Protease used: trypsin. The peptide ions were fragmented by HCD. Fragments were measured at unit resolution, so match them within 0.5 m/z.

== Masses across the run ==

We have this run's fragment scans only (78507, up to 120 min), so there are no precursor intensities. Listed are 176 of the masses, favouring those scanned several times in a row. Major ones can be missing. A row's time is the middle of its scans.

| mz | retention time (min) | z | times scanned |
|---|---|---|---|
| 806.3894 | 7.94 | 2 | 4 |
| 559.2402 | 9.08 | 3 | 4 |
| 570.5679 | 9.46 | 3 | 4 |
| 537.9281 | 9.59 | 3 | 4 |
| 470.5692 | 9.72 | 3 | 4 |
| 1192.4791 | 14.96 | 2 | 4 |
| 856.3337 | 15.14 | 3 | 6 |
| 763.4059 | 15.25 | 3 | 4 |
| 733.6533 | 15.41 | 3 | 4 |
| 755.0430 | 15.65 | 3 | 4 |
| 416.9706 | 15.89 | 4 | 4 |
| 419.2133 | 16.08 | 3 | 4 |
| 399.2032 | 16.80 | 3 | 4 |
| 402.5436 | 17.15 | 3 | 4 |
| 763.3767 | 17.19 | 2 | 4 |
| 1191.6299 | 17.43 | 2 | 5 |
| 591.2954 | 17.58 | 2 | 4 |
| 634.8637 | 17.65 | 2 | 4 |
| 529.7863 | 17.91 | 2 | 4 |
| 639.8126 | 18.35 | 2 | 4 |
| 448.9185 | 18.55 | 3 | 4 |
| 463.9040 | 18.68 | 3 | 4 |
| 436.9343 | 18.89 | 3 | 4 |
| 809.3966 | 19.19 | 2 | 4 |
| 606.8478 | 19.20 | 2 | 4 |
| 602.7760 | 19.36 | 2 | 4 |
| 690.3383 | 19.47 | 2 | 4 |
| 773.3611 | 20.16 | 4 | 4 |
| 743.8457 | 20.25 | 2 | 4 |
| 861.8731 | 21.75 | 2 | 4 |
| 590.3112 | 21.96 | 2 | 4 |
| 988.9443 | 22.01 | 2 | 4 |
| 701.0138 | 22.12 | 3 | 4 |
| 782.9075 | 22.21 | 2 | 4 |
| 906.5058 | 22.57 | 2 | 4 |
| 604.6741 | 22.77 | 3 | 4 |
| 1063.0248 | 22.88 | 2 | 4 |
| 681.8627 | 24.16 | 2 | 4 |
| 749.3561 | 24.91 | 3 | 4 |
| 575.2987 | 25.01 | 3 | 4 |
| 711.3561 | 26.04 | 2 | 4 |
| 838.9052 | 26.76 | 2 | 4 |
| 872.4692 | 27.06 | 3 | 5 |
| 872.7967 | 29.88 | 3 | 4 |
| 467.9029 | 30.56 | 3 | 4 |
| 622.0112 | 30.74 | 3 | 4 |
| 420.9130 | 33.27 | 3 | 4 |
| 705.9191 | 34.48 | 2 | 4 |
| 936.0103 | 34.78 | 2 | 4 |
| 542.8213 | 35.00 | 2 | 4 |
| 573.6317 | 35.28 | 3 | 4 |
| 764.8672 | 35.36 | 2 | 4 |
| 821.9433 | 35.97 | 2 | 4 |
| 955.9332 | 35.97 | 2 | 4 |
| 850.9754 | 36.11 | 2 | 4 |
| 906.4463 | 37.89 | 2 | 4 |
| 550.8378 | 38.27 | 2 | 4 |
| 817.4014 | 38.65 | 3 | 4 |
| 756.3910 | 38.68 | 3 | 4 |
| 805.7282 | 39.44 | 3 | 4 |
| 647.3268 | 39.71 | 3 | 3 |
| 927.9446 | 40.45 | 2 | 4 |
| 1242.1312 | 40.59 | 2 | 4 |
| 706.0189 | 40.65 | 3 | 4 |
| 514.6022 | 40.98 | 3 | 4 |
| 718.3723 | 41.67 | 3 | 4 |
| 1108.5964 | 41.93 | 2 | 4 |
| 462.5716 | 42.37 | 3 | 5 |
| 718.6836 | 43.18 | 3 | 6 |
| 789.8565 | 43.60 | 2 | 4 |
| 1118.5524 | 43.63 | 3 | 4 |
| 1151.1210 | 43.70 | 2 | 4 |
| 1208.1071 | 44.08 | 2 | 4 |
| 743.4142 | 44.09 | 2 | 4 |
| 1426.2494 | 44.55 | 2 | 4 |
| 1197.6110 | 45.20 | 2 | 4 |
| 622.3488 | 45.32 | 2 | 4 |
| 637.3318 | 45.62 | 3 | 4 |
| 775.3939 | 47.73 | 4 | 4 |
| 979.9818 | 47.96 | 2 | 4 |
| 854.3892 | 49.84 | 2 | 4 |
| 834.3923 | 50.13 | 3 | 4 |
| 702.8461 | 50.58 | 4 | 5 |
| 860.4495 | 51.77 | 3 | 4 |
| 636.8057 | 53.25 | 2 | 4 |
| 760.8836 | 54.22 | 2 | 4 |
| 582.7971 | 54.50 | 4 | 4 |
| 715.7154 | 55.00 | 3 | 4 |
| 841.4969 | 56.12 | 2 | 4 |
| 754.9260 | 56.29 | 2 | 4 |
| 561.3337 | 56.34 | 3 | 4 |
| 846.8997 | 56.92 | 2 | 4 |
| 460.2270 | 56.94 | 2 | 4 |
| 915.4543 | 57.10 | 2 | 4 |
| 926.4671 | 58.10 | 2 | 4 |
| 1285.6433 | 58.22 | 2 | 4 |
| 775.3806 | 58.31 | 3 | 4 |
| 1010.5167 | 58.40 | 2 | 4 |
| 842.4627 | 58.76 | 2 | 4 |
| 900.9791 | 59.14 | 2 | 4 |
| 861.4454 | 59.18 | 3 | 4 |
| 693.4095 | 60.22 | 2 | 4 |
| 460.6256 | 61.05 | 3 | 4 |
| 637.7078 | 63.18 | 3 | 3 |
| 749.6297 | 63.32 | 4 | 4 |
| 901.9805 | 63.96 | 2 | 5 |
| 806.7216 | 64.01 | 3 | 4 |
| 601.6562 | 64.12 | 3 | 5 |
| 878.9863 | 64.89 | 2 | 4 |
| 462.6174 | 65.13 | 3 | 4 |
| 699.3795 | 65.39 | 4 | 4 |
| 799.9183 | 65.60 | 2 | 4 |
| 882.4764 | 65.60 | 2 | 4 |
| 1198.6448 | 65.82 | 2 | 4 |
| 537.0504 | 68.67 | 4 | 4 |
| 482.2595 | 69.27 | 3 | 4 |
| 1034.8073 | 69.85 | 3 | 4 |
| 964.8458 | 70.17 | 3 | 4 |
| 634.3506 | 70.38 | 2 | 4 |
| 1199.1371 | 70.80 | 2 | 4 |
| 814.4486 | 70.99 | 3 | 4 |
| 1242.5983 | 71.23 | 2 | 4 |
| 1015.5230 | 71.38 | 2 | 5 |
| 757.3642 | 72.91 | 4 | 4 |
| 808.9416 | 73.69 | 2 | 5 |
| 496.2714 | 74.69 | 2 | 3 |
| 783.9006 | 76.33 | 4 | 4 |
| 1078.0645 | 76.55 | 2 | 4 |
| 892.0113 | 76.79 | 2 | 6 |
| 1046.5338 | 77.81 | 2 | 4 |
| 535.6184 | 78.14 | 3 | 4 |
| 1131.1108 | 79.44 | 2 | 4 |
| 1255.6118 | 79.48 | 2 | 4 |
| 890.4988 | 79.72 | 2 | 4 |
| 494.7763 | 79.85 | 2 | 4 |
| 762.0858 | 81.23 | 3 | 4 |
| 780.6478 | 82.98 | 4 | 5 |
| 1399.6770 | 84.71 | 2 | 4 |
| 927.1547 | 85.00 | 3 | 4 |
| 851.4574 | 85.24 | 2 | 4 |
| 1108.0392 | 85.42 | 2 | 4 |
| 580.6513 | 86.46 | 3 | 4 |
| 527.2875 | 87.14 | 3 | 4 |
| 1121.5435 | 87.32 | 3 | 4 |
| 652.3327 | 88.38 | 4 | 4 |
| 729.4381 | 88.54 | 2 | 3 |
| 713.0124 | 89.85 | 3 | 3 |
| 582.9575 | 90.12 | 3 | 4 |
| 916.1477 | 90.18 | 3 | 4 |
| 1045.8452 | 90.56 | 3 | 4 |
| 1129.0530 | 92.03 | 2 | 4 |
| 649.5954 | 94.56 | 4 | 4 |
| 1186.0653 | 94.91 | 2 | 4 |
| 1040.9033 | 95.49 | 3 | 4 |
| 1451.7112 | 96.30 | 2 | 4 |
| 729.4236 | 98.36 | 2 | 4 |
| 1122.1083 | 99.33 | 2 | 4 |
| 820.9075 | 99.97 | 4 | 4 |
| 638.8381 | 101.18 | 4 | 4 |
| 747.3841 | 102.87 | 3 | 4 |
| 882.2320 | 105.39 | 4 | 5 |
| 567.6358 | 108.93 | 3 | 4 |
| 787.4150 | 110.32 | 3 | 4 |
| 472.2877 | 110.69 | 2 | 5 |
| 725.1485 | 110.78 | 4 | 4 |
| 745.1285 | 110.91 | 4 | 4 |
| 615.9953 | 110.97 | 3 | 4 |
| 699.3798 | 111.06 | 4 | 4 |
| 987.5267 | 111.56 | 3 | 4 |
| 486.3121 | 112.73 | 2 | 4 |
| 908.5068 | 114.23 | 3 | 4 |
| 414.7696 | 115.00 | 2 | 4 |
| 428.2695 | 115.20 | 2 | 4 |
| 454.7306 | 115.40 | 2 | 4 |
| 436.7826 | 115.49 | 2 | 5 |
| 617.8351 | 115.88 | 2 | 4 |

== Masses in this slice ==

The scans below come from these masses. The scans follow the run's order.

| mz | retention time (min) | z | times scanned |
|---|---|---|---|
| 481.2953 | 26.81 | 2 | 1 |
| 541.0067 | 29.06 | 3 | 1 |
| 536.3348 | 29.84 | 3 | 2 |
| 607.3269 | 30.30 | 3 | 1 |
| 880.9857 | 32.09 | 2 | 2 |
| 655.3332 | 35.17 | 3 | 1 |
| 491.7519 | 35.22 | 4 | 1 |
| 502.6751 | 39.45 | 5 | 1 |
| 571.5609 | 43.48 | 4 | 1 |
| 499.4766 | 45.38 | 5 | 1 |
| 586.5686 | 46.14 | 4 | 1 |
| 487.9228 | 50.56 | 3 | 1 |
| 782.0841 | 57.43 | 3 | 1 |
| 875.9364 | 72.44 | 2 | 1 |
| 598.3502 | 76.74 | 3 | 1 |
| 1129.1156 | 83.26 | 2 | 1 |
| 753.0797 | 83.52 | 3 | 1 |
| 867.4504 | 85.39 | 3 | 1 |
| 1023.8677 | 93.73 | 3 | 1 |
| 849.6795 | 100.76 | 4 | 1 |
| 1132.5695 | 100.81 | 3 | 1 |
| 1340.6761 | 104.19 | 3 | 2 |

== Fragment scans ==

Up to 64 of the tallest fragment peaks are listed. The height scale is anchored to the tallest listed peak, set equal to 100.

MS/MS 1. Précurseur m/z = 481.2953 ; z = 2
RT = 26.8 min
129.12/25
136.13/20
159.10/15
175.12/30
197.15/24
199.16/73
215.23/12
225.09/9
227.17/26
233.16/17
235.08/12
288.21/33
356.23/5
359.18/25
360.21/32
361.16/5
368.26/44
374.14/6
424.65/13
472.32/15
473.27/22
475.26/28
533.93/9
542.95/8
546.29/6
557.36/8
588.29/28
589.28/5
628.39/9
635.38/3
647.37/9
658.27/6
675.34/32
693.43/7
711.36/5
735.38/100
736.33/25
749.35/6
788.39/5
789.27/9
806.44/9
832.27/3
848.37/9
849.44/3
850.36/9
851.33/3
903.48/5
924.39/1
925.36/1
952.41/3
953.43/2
Explained peaks:
175.12 → y1
360.21 → y3
475.26 → y4
588.29 → y5
735.38 → y6
368.26 → y6++
848.37 → y7
424.65 → y7++
227.17 → b2
374.14 → b3
359.18 → y6-H2O++
356.23 → b3-H2O
199.16 → a2
472.32 → parent-H2O++
473.27 → parent-NH3++
361.16 → y3 M+1
589.28 → y5 M+1
736.33 → y6 M+1
849.44 → y7 M+1
Candidates, best first: {"LIFIDKGR": "99%"}

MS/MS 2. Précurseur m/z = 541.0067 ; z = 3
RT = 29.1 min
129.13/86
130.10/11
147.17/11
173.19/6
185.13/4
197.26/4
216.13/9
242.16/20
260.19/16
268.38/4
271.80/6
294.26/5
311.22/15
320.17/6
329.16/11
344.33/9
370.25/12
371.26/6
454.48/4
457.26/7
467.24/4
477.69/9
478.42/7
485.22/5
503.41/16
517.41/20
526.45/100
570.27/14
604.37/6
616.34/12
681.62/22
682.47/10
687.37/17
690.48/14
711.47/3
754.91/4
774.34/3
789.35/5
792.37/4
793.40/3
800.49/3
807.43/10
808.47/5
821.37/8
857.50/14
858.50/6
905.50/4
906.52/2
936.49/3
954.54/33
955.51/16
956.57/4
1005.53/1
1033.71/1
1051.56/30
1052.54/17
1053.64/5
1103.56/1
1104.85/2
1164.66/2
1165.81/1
Explained peaks:
147.17 → y1
260.19 → y2
616.34 → y5
687.37 → y6
344.33 → y6++
800.49 → y7
857.50 → y8
954.54 → y9
477.69 → y9++
1051.56 → y10
526.45 → y10++
1164.66 → y11
690.48 → y13++
754.91 → y14++
242.16 → b2
370.25 → b3
457.26 → b4
570.27 → b5
821.37 → b8
1005.53 → b10
503.41 → b10++
129.13 → y1-H2O
517.41 → y4 or y10-H2O++
681.62 → b13++ or y13-H2O++
858.50 → y8 M+1
955.51 → y9 M+1
1052.54 → y10 M+1
1165.81 → y11 M+1
Candidates, best first: {"LKQSLPPGLAVKD[+14.0157]LK": "80%", "LKQSLPPGLAVK[+14.0157]DLK": "10%"}

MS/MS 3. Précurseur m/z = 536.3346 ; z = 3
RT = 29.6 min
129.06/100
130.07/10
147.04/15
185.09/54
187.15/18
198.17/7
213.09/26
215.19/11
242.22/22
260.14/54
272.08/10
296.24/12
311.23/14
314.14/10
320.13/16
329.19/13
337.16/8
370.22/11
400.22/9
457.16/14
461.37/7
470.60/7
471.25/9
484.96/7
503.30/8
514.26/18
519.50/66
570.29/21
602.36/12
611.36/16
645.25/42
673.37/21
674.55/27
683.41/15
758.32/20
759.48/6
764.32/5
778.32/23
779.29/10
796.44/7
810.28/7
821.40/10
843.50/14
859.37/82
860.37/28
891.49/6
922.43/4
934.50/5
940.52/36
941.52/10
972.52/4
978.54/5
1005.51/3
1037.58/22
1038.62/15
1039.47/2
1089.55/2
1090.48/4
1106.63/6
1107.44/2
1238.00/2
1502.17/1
Explained peaks:
147.04 → y1
260.14 → y2
503.30 → y4
602.36 → y5
673.37 → y6
337.16 → y6++
843.50 → y8
940.52 → y9
471.25 → y9++
314.14 → y9+++
1037.58 → y10
519.50 → y10++
683.41 → y13++
242.22 → b2
370.22 → b3
457.16 → b4
570.29 → b5
764.32 → b7
821.40 → b8
934.50 → b9
1005.51 → b10
129.06 → y1-H2O
922.43 → y9-H2O
674.55 → b13++ or y13-H2O++
941.52 → y9 M+1
1038.62 → y10 M+1
Candidates, best first: {"LKQSLPPGLAVKDLK": "99%"}

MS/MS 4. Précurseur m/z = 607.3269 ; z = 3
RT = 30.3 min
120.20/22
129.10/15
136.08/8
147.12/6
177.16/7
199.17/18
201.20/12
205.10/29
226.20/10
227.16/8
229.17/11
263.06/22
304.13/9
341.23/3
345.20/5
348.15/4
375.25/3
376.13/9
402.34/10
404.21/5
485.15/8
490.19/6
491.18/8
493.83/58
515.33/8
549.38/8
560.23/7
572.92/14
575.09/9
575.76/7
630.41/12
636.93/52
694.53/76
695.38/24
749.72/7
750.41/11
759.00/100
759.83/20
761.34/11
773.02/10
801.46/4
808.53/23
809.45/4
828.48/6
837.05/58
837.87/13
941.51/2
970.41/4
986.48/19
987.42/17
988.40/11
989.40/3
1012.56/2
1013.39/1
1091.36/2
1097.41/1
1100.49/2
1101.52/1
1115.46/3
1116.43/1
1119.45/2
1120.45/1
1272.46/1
Explained peaks:
147.12 → y1
402.34 → y3
515.33 → y9++
636.93 → y12++
694.53 → y13++
759.00 → y14++
808.53 → y15++
837.05 → y16++
205.10 → b2
304.13 → b3
129.10 → y1-H2O
941.51 → y8-NH3
177.16 → a2
120.20 → F immonium
Candidates, best first: {"FGVEDGSVAGLRTEVRK": "99%"}

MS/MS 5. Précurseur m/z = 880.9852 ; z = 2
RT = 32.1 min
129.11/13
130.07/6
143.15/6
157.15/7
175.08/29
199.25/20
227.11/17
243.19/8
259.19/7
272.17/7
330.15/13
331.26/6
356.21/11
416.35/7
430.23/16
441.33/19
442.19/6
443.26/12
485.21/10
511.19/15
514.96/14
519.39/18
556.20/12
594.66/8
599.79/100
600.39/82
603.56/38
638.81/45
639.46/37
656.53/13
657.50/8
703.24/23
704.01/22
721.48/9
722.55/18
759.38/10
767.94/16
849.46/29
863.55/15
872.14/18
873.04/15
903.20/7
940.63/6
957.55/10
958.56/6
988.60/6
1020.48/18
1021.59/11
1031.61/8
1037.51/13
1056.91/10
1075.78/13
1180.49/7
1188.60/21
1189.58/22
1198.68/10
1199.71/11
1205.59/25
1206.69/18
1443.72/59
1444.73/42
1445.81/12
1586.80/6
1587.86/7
Explained peaks:
175.08 → y1
430.23 → y3
656.53 → y5
940.63 → y8
1037.51 → y9
519.39 → y9++
1205.59 → y11
603.56 → y11++
638.81 → y12++
703.24 → y13++
767.94 → y14++
227.11 → b2
356.21 → b3
485.21 → b4
556.20 → b5
1586.80 → b15
157.15 → y1-H2O
1020.48 → y9-NH3
1188.60 → y11-NH3
199.25 → a2
872.14 → parent-H2O++
1021.59 → y9-NH3 M+1
1206.69 → y11 M+1
1587.86 → b15 M+1
Candidates, best first: {"IIEEAPAPGINPEVRR": "99%"}

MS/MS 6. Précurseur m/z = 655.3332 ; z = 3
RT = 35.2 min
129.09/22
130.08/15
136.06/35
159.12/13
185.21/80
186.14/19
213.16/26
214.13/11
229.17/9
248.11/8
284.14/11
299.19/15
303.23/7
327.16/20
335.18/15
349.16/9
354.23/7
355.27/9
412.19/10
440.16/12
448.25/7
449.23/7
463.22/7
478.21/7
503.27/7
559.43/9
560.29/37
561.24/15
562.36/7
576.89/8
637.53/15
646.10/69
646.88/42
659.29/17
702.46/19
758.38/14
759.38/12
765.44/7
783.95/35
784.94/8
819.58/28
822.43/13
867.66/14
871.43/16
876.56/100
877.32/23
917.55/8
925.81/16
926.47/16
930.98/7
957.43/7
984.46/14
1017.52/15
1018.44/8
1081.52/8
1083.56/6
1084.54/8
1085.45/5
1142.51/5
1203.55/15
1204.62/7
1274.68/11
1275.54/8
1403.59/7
Explained peaks:
303.23 → y2
559.43 → y4
759.38 → y6
1017.52 → y8
1203.55 → y9
1274.68 → y10
1403.59 → y11
702.46 → y11++
783.95 → y12++
819.58 → y13++
876.56 → y14++
925.81 → y15++
213.16 → b2
327.16 → b3
129.09 → y1-H2O
871.43 → y7-NH3
758.38 → b13-H2O++
822.43 → b14-H2O++
185.21 → a2
299.19 → a3
136.06 → Y immonium
159.12 → W immonium
1018.44 → y8 M+1
1204.62 → y9 M+1
1275.54 → y10 M+1
Candidates, best first: {"IVNAYEAWEEAEQKRK": "99%"}

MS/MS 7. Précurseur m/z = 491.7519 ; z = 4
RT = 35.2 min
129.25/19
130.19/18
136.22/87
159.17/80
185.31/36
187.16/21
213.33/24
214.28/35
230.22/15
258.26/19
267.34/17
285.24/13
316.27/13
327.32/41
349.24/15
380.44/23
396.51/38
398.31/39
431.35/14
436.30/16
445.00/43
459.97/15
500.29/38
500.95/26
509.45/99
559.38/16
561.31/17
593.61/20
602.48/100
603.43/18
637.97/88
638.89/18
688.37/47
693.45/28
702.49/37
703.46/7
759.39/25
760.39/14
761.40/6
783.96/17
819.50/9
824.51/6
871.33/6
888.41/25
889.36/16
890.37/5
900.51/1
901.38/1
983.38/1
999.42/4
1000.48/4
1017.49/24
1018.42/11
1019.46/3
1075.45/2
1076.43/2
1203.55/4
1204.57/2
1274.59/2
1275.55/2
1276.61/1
Same neutral mass as scan 6, in a different charge state and at about the same time. Recurring here: scan 6's y4, y6, y8, y9, y10, y11++, y12++ and y13++.
Explained peaks:
431.35 → y3
559.38 → y4
688.37 → y5
759.39 → y6
380.44 → y6++
888.41 → y7
445.00 → y7++
1017.49 → y8
509.45 → y8++
1203.55 → y9
602.48 → y9++
1274.59 → y10
637.97 → y10++
702.49 → y11++
783.96 → y12++
819.50 → y13++
327.32 → b3
398.31 → b4
561.31 → b5
1076.43 → b9
285.24 → y2-H2O
871.33 → y7-NH3
999.42 → y8-H2O
1000.48 → y8-NH3
500.29 → y8-H2O++
693.45 → y11-H2O++
136.22 → Y immonium
159.17 → W immonium
760.39 → y6 M+1
889.36 → y7 M+1
1018.42 → y8 M+1
1204.57 → y9 M+1
1275.55 → y10 M+1
Candidates, best first: {"IVNAYEAWEEAEQKRK": "99%"}

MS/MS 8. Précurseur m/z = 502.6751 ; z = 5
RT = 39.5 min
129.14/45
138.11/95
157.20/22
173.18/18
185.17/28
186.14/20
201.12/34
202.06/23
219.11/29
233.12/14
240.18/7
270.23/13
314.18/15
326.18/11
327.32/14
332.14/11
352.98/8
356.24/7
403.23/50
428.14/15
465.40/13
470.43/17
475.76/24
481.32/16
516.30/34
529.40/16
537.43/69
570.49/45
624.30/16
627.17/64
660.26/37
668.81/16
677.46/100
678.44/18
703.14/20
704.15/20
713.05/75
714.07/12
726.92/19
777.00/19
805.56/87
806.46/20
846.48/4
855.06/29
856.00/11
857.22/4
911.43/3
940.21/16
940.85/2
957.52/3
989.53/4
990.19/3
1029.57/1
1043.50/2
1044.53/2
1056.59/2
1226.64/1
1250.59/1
Explained peaks:
516.30 → y5
327.32 → y6++
1043.50 → y9
677.46 → y12++
713.05 → y13++
475.76 → y13+++
777.00 → y14++
805.56 → y15++
537.43 → y15+++
855.06 → y16++
911.43 → y17++
940.21 → y18++
989.53 → y19++
660.26 → y19+++
726.92 → y21+++
219.11 → b2
332.14 → b3
957.52 → b10
157.20 → y1-H2O
201.12 → b2-H2O
314.18 → b3-H2O
403.23 → y4 or b4
627.17 → y18+++ or b13++
703.14 → y20+++ or b20+++
Candidates, best first: {"AM[+15.9949]LAEVGLVGKAPGRYNLHLGGNR": "99%"}

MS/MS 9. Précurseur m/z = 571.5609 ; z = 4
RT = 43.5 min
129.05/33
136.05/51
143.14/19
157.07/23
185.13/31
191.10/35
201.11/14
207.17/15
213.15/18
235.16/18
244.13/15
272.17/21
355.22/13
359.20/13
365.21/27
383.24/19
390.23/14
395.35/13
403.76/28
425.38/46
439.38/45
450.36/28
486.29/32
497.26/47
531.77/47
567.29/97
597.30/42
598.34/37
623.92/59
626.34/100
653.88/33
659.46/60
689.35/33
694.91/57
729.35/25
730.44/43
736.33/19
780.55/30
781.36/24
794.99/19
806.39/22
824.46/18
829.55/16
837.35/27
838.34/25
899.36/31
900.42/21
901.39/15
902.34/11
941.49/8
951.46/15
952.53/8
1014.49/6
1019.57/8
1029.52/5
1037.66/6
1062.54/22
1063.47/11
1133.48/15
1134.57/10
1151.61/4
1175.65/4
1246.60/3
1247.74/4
Explained peaks:
486.29 → y5
729.35 → y7
899.36 → y9
450.36 → y9++
1062.54 → y10
531.77 → y10++
1133.48 → y11
1246.60 → y12
623.92 → y12++
659.46 → y13++
694.91 → y14++
730.44 → y15++
829.55 → y17++
951.46 → y19++
383.24 → b3
497.26 → b4
626.34 → b5
824.46 → b7
1037.66 → b10
157.07 → y1-H2O
272.17 → y2-NH3
806.39 → b7-H2O
1019.57 → b10-H2O
129.05 → a1
355.22 → a3
365.21 → b3-H2O or y7++
136.05 → Y immonium
900.42 → y9 M+1
1063.47 → y10 M+1
1134.57 → y11 M+1
Candidates, best first: {"RIINEPTAAALAYGLDKGT[-18.0106]GNR": "55%", "RIINEPTAAALAYGLD[-18.0106]KGTGNR": "30%", "another sequence or form": "15%"}

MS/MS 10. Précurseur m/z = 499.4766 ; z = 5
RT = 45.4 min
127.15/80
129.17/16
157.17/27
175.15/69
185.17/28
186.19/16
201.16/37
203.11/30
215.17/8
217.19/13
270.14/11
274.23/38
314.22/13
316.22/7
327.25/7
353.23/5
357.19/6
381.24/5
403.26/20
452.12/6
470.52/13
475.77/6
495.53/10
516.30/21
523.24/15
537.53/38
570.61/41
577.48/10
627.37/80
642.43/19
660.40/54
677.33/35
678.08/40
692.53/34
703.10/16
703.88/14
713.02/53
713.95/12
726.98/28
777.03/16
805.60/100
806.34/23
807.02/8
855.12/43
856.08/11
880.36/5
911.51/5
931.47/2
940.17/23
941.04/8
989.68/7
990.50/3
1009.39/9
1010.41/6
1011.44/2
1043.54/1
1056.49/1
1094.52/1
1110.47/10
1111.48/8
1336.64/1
Relative to scan 8, the neutral mass is about 15.99 Da lighter. Shared peaks include that scan's y13+++, y14++, y15++, y15+++, y16++, y17++, y18++ and y21+++. Moved by the same mass: that scan's b2 to 203.11, b3 to 316.22.
Explained peaks:
175.15 → y1
403.26 → y4
327.25 → y6++
880.36 → y8
1043.54 → y9
677.33 → y12++
452.12 → y12+++
713.02 → y13++
475.77 → y13+++
777.03 → y14++
805.60 → y15++
537.53 → y15+++
855.12 → y16++
911.51 → y17++
940.17 → y18++
627.37 → y18+++
703.10 → y20+++
726.98 → y21+++
203.11 → b2
316.22 → b3
157.17 → y1-H2O
516.30 → y5 or b5
570.61 → y16+++ or b12++
660.40 → y19+++ or b19+++
Candidates, best first: {"AMLAEVGLVGKAPGRYNLHLGGNR": "99%"}

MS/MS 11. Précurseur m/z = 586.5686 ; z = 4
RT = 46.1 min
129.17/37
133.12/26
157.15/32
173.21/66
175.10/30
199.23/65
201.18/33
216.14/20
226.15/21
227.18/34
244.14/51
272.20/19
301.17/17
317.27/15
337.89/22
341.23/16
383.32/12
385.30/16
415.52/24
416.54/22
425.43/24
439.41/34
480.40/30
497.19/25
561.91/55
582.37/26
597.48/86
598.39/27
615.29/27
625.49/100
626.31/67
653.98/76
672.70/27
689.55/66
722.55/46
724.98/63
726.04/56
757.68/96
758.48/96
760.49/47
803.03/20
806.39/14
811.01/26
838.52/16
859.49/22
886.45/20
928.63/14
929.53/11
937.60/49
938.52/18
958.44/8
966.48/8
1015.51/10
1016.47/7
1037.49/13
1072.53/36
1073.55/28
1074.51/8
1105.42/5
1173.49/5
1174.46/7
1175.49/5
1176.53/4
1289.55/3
Explained peaks: nothing assigned
Candidates, best first: unassigned

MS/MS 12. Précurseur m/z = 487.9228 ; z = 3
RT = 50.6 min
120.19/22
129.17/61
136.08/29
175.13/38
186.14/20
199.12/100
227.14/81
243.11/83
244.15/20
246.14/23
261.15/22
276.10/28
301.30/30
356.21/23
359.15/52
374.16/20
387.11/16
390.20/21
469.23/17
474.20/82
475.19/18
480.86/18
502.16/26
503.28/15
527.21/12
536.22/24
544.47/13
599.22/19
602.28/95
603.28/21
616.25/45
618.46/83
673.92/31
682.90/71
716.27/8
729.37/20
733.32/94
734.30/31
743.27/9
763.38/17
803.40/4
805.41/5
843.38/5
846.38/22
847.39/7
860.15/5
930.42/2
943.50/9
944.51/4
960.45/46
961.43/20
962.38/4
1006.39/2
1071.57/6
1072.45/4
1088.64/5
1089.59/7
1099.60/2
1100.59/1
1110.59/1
Explained peaks:
175.13 → y1
246.14 → y2
359.15 → y3
474.20 → y4
602.28 → y5
733.32 → y6
846.38 → y7
960.45 → y8
480.86 → y8++
1088.64 → y9
618.46 → y10++
682.90 → y11++
227.14 → b2
374.16 → b3
502.16 → b4
616.25 → b5
729.37 → b6
716.27 → y6-NH3
1071.57 → y9-NH3
599.22 → b5-NH3
843.38 → b7-NH3
199.12 → a2
356.21 → b6-H2O++ or b3-H2O
536.22 → y9-NH3++ or y9-H2O++
475.19 → y4 M+1
603.28 → y5 M+1
734.30 → y6 M+1
847.39 → y7 M+1
961.43 → y8 M+1
1072.45 → y9-NH3 M+1
Candidates, best first: {"PEFQNIMKDIAR": "99%"}

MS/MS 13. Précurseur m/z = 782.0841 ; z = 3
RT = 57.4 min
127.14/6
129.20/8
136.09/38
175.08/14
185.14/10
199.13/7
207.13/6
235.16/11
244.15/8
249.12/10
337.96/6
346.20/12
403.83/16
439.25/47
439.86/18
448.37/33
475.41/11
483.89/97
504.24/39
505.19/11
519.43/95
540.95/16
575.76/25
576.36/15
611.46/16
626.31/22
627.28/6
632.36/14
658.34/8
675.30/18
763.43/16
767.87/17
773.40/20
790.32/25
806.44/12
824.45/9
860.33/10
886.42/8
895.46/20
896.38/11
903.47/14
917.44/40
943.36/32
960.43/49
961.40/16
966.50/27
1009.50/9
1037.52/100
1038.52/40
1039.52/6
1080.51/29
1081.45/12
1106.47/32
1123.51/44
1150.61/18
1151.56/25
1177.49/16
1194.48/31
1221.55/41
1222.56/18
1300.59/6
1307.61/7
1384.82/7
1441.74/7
Explained peaks:
175.08 → y1
346.20 → y3
504.24 → y5
675.30 → y6
337.96 → y6++
790.32 → y7
903.47 → y8
960.43 → y9
1123.51 → y10
1194.48 → y11
1307.61 → y12
860.33 → y17++
249.12 → b4++
626.31 → b5
824.45 → b7
895.46 → b8
448.37 → b8++
966.50 → b9
1037.52 → b10
519.43 → b10++
1150.61 → b11
575.76 → b11++
1221.55 → b12
611.46 → b12++
1384.82 → b13
1441.74 → b14
658.34 → y6-NH3
773.40 → y7-NH3
886.42 → y8-NH3
943.36 → y9-NH3
1106.47 → y10-NH3
1177.49 → y11-NH3
806.44 → b7-H2O
1009.50 → a10
483.89 → b9++ or y14+++
136.09 → Y immonium
505.19 → y5 M+1
627.28 → b5 M+1
896.38 → b8 M+1
961.40 → y9 M+1
1038.52 → b10 M+1
1222.56 → b12 M+1
Candidates, best first: {"RIINEPTAAALAYGLDK[+43.0058]GTGNR": "90%"}

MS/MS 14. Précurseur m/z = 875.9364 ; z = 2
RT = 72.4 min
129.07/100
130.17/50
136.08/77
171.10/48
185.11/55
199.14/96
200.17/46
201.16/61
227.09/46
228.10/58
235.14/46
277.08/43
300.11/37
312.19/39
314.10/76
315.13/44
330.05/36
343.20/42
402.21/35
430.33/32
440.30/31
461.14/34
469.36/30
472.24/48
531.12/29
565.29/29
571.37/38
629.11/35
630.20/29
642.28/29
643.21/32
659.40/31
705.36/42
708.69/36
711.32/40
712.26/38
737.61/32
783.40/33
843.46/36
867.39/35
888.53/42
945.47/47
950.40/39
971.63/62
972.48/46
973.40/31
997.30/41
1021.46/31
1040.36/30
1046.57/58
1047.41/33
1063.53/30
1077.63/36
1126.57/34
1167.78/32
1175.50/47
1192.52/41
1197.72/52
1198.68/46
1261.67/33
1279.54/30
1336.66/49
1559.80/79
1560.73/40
Explained peaks:
472.24 → y4
571.37 → y5
888.53 → y8
945.47 → y9
1046.57 → y10
1175.50 → y11
199.14 → b2
314.10 → b3
705.36 → b6
950.40 → b9
1279.54 → b12
129.07 → y1-H2O
171.10 → a2
1047.41 → y10 M+1
Candidates, best first: {"VVDMMETGSN[+0.9840]DVLVIK": "70%", "VVDMMETGSN[+0.9840]DVIVIK": "20%"}

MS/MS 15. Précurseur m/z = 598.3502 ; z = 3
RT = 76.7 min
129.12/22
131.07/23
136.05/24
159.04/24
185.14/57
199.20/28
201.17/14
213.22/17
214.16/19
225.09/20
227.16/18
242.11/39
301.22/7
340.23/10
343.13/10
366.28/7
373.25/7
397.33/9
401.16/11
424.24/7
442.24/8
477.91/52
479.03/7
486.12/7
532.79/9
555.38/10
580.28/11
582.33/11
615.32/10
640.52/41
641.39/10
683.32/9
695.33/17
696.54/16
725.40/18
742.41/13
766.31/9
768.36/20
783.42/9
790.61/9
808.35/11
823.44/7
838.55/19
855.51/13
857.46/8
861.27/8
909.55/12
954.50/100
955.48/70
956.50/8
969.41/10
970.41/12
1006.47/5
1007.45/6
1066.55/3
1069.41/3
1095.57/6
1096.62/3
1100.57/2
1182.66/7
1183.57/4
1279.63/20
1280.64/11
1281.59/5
Explained peaks:
397.33 → y3
199.20 → y3++
725.40 → y6
838.55 → y7
909.55 → y8
1095.57 → y9
1182.66 → y10
1279.63 → y11
640.52 → y11++
213.22 → b2
401.16 → b4
201.17 → b4++
477.91 → b9++
129.12 → y1-H2O
242.11 → y2-H2O
582.33 → b11-H2O++
185.14 → a2
373.25 → a4
159.04 → W immonium
1096.62 → y9 M+1
1183.57 → y10 M+1
1280.64 → y11 M+1
Candidates, best first: {"LVTSLPSWALLTNHLK": "99%"}

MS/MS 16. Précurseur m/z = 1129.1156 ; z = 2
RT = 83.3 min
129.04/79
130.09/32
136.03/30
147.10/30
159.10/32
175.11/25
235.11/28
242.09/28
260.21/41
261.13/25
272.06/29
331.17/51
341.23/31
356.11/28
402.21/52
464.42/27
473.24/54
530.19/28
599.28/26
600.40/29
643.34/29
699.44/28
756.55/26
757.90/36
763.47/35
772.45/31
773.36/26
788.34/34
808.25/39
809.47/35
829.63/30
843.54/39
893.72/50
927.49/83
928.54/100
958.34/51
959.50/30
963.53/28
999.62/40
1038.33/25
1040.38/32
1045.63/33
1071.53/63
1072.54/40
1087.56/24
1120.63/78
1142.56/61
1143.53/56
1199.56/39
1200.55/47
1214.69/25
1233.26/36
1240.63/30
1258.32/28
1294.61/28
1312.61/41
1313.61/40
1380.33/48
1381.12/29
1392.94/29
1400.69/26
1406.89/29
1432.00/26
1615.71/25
Explained peaks:
147.10 → y1
260.21 → y2
331.17 → y3
402.21 → y4
473.24 → y5
643.34 → y7
530.19 → b4
788.34 → b6
958.34 → b8
1071.53 → b9
1142.56 → b10
1199.56 → b11
600.40 → b11++
1312.61 → b12
772.45 → b15++
843.54 → b17++
999.62 → b21++
464.42 → y11-H2O++
1294.61 → b12-H2O
129.04 → a1
242.09 → a2 or y2-H2O
959.50 → b8 M+1
1072.54 → b9 M+1
1313.61 → b12 M+1
Candidates, best first: {"RLMEEEGILAGISSGAAVAAALK": "99%"}

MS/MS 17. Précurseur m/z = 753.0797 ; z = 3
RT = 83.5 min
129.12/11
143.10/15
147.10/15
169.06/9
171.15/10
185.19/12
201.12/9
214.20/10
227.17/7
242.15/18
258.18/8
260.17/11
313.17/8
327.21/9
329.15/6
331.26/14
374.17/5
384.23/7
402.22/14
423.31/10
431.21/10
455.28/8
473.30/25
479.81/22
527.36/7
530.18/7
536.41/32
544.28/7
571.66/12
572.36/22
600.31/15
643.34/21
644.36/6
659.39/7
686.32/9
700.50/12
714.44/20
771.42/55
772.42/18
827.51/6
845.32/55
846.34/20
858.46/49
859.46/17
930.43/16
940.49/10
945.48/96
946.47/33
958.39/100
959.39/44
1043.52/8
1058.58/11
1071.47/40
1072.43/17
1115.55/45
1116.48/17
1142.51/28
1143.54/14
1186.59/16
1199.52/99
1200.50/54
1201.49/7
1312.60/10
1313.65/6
The same neutral mass as scan 16, at another charge and at about the same time. The peaks in common include that scan's b11++, b12, y1, y2, y3, y4, y5 and y7.
Explained peaks:
147.10 → y1
260.17 → y2
331.26 → y3
402.22 → y4
473.30 → y5
572.36 → y6
643.34 → y7
714.44 → y8
771.42 → y9
858.46 → y10
945.48 → y11
1058.58 → y12
1115.55 → y13
1186.59 → y14
201.12 → b3++
530.18 → b4
659.39 → b5
845.32 → b7
423.31 → b7++
958.39 → b8
479.81 → b8++
1071.47 → b9
536.41 → b9++
1142.51 → b10
571.66 → b10++
1199.52 → b11
600.31 → b11++
1312.60 → b12
700.50 → b13++
313.17 → y3-H2O
455.28 → y5-H2O
940.49 → b8-H2O
930.43 → a8
1043.52 → a9
129.12 → a1 or y1-H2O
242.15 → a2 or y2-H2O
644.36 → y7 M+1
846.34 → b7 M+1
859.46 → y10 M+1
946.47 → y11 M+1
959.39 → b8 M+1
1072.43 → b9 M+1
1116.48 → y13 M+1
1143.54 → b10 M+1
1200.50 → b11 M+1
1313.65 → b12 M+1
Candidates, best first: {"RLMEEEGILAGISSGAAVAAALK": "99%"}

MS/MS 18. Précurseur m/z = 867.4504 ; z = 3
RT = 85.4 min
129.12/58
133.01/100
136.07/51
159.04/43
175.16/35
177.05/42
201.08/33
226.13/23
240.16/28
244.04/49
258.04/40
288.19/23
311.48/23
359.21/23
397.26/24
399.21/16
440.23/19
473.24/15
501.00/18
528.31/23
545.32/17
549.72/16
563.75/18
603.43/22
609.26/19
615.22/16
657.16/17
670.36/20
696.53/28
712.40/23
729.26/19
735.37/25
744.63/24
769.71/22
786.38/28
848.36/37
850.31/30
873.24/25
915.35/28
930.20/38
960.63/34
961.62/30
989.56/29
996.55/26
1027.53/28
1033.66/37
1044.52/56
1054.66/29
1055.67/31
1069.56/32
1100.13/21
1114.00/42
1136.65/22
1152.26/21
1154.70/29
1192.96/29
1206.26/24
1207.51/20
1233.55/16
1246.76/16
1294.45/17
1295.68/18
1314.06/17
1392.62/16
Explained peaks:
244.04 → y2
258.04 → b2
311.48 → b5++
735.37 → b6
848.36 → b7
473.24 → b8++
1044.52 → b9
226.13 → y2-H2O
440.23 → b4-H2O
1027.53 → b9-NH3
129.12 → a1
696.53 → y12++ or b12++
1392.62 → y12 or b12
136.07 → Y immonium
Candidates, best first: {"RTISYNLPVYNAFGM[+15.9949]IEQEIPK with an M+1 precursor": "60%", "RTISYNLPVYNAFGM[+15.9949]IEQ[+0.9840]EIPK": "10%", "another sequence or form": "30%"}

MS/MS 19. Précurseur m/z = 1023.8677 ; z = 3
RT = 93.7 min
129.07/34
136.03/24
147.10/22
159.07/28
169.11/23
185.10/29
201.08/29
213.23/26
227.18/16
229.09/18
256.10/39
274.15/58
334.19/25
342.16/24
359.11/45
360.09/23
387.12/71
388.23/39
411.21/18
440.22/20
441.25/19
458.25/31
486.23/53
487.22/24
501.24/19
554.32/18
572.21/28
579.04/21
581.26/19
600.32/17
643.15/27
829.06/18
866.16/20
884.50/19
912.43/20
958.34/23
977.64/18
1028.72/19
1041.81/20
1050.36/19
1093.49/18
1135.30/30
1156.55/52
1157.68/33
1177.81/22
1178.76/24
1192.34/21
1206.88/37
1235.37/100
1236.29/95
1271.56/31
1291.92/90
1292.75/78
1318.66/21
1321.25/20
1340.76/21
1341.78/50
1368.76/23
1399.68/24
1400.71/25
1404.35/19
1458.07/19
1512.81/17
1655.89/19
Explained peaks:
147.10 → y1
388.23 → y3
1156.55 → y10
579.04 → y10++
1271.56 → y11
1400.71 → y12
1655.89 → y15
1135.30 → y20++
1178.76 → y21++
1206.88 → y22++
1235.37 → y23++
1291.92 → y24++
1341.78 → y25++
274.15 → b3
387.12 → b4
486.23 → b5
129.07 → y1-H2O
256.10 → b3-H2O
581.26 → b6-H2O
359.11 → a4
458.25 → a5
1157.68 → y10 M+1
Candidates, best first: {"GTDIVLGGSWQAEVAALEN[+0.9840]PTAEQIEKIK with an M+1 precursor": "80%", "GTDIVLGGSWQ[+0.9840]AEVAALENPTAEQIEKIK with an M+1 precursor": "5%", "another sequence or form": "15%"}

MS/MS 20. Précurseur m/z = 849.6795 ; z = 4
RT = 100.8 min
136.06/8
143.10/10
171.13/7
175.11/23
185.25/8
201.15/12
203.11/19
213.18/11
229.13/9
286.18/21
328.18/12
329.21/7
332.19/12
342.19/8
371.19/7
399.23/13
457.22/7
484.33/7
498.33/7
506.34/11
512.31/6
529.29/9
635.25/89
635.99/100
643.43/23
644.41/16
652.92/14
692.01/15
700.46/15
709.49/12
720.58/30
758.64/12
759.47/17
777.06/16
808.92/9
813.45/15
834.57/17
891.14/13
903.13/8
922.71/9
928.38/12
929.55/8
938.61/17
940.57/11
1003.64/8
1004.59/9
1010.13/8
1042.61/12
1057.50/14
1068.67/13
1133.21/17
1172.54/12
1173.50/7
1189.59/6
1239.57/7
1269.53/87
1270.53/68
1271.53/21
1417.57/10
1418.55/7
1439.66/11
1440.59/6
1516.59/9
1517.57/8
Explained peaks:
175.11 → y1
506.34 → y4
643.43 → y5
813.45 → y7
928.38 → y8
1057.50 → y9
1172.54 → y10
1269.53 → y11
635.25 → y11++
1439.66 → y13
720.58 → y13++
777.06 → y14++
834.57 → y15++
891.14 → y16++
940.57 → y17++
203.11 → b2
332.19 → b3
652.92 → b12++
1417.57 → b13
709.49 → b13++
1516.59 → b14
922.71 → b17++
229.13 → y2-NH3
342.19 → y3-NH3
1189.59 → a11
529.29 → y9++ or b5-H2O
136.06 → Y immonium
929.55 → y8 M+1
1173.50 → y10 M+1
1270.53 → y11 M+1
1418.55 → b13 M+1
1440.59 → y13 M+1
1517.57 → b14 M+1
Candidates, best first: {"MAEQSLEAGHYSLVVLDLGLPDEDGLHFLAR": "99%"}

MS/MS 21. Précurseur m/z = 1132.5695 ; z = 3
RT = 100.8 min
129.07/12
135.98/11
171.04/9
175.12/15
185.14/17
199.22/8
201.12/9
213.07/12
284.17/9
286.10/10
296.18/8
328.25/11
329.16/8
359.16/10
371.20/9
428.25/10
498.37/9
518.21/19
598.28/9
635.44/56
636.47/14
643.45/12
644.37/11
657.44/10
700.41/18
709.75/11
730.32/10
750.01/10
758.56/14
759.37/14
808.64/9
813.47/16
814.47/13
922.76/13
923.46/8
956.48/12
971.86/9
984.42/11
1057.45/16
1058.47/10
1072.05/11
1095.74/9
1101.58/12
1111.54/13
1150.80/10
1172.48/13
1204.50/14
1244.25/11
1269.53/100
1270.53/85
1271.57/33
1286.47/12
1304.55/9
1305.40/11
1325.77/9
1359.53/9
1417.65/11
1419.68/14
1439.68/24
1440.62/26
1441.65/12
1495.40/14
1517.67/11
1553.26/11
The same neutral mass as scan 20, in a different charge state and at about the same time. Shared peaks include that scan's y1, y5, y7, y9, y10, y11, y11++ and y13.
Explained peaks:
175.12 → y1
359.16 → y3
643.45 → y5
813.47 → y7
1057.45 → y9
1172.48 → y10
1269.53 → y11
635.44 → y11++
1439.68 → y13
1304.55 → b12
1417.65 → b13
808.64 → b15++
1286.47 → b12-H2O
135.98 → Y immonium
1058.47 → y9 M+1
1270.53 → y11 M+1
1440.62 → y13 M+1
Candidates, best first: {"MAEQSLEAGHYSLVVLDLGLPDEDGLHFLAR": "90%"}

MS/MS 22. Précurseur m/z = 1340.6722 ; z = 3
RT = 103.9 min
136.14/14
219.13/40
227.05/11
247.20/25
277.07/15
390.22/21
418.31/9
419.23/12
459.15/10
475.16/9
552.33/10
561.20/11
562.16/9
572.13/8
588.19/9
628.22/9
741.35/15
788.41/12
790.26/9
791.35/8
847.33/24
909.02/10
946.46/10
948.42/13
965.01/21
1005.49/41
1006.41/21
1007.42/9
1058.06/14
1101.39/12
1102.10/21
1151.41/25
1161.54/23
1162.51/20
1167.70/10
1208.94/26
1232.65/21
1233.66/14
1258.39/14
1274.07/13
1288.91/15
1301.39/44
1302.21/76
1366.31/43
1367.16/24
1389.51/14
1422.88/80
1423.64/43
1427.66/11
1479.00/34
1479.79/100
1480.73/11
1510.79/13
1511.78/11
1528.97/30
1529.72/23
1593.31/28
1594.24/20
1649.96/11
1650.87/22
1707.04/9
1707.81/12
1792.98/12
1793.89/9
Explained peaks:
419.23 → y3
561.20 → y5
788.41 → y7
946.46 → y9
965.01 → y18++
1058.06 → y20++
1101.39 → y21++
1208.94 → y23++
1366.31 → y26++
1422.88 → y27++
1479.00 → y28++
1528.97 → y29++
1593.31 → y30++
1649.96 → y31++
1707.04 → y32++
1792.98 → y34++
1258.39 → y36+++
247.20 → b2
1288.91 → b12
219.13 → a2
1151.41 → y22++ or y33-H2O+++
1301.39 → y25++ or y13
Candidates, best first: {"FVSTN[+0.9840]GNLEVILEGEDVSGEIRTQEVANAASQVAAFPR with an M+1 precursor": "80%", "FVSTNGN[+0.9840]LEVILEGEDVSGEIRTQEVANAASQVAAFPR with an M+1 precursor": "10%", "another sequence or form": "10%"}

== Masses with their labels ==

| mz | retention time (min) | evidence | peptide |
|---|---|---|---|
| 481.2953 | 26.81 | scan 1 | LIFIDKGR |
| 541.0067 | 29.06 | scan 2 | LKQSLPPGLAVKD[+14.0157]LK (site uncertain) |
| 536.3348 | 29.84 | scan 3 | LKQSLPPGLAVKDLK |
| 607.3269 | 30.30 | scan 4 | FGVEDGSVAGLRTEVRK |
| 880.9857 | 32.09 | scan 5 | IIEEAPAPGINPEVRR |
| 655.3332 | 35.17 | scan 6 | IVNAYEAWEEAEQKRK |
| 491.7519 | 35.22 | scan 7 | IVNAYEAWEEAEQKRK |
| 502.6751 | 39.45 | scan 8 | AM[+15.9949]LAEVGLVGKAPGRYNLHLGGNR |
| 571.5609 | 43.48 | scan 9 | RIINEPTAAALAYGLDKGT[-18.0106]GNR (site uncertain) |
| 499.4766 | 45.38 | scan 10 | AMLAEVGLVGKAPGRYNLHLGGNR |
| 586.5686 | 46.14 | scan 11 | unknown |
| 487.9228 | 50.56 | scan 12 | PEFQNIMKDIAR |
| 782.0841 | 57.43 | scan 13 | RIINEPTAAALAYGLDK[+43.0058]GTGNR |
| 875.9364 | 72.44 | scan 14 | VVDMMETGSN[+0.9840]DVLVIK (I or L uncertain) |
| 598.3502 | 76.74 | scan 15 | LVTSLPSWALLTNHLK |
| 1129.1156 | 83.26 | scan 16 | RLMEEEGILAGISSGAAVAAALK |
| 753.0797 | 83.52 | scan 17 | RLMEEEGILAGISSGAAVAAALK |
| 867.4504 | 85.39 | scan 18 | RTISYNLPVYNAFGM[+15.9949]IEQEIPK with an M+1 precursor (uncertain) |
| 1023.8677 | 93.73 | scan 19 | GTDIVLGGSWQAEVAALEN[+0.9840]PTAEQIEKIK with an M+1 precursor (uncertain) |
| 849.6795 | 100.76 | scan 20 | MAEQSLEAGHYSLVVLDLGLPDEDGLHFLAR |
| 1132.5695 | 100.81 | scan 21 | MAEQSLEAGHYSLVVLDLGLPDEDGLHFLAR |
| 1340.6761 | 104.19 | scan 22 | FVSTN[+0.9840]GNLEVILEGEDVSGEIRTQEVANAASQVAAFPR with an M+1 precursor (uncertain) |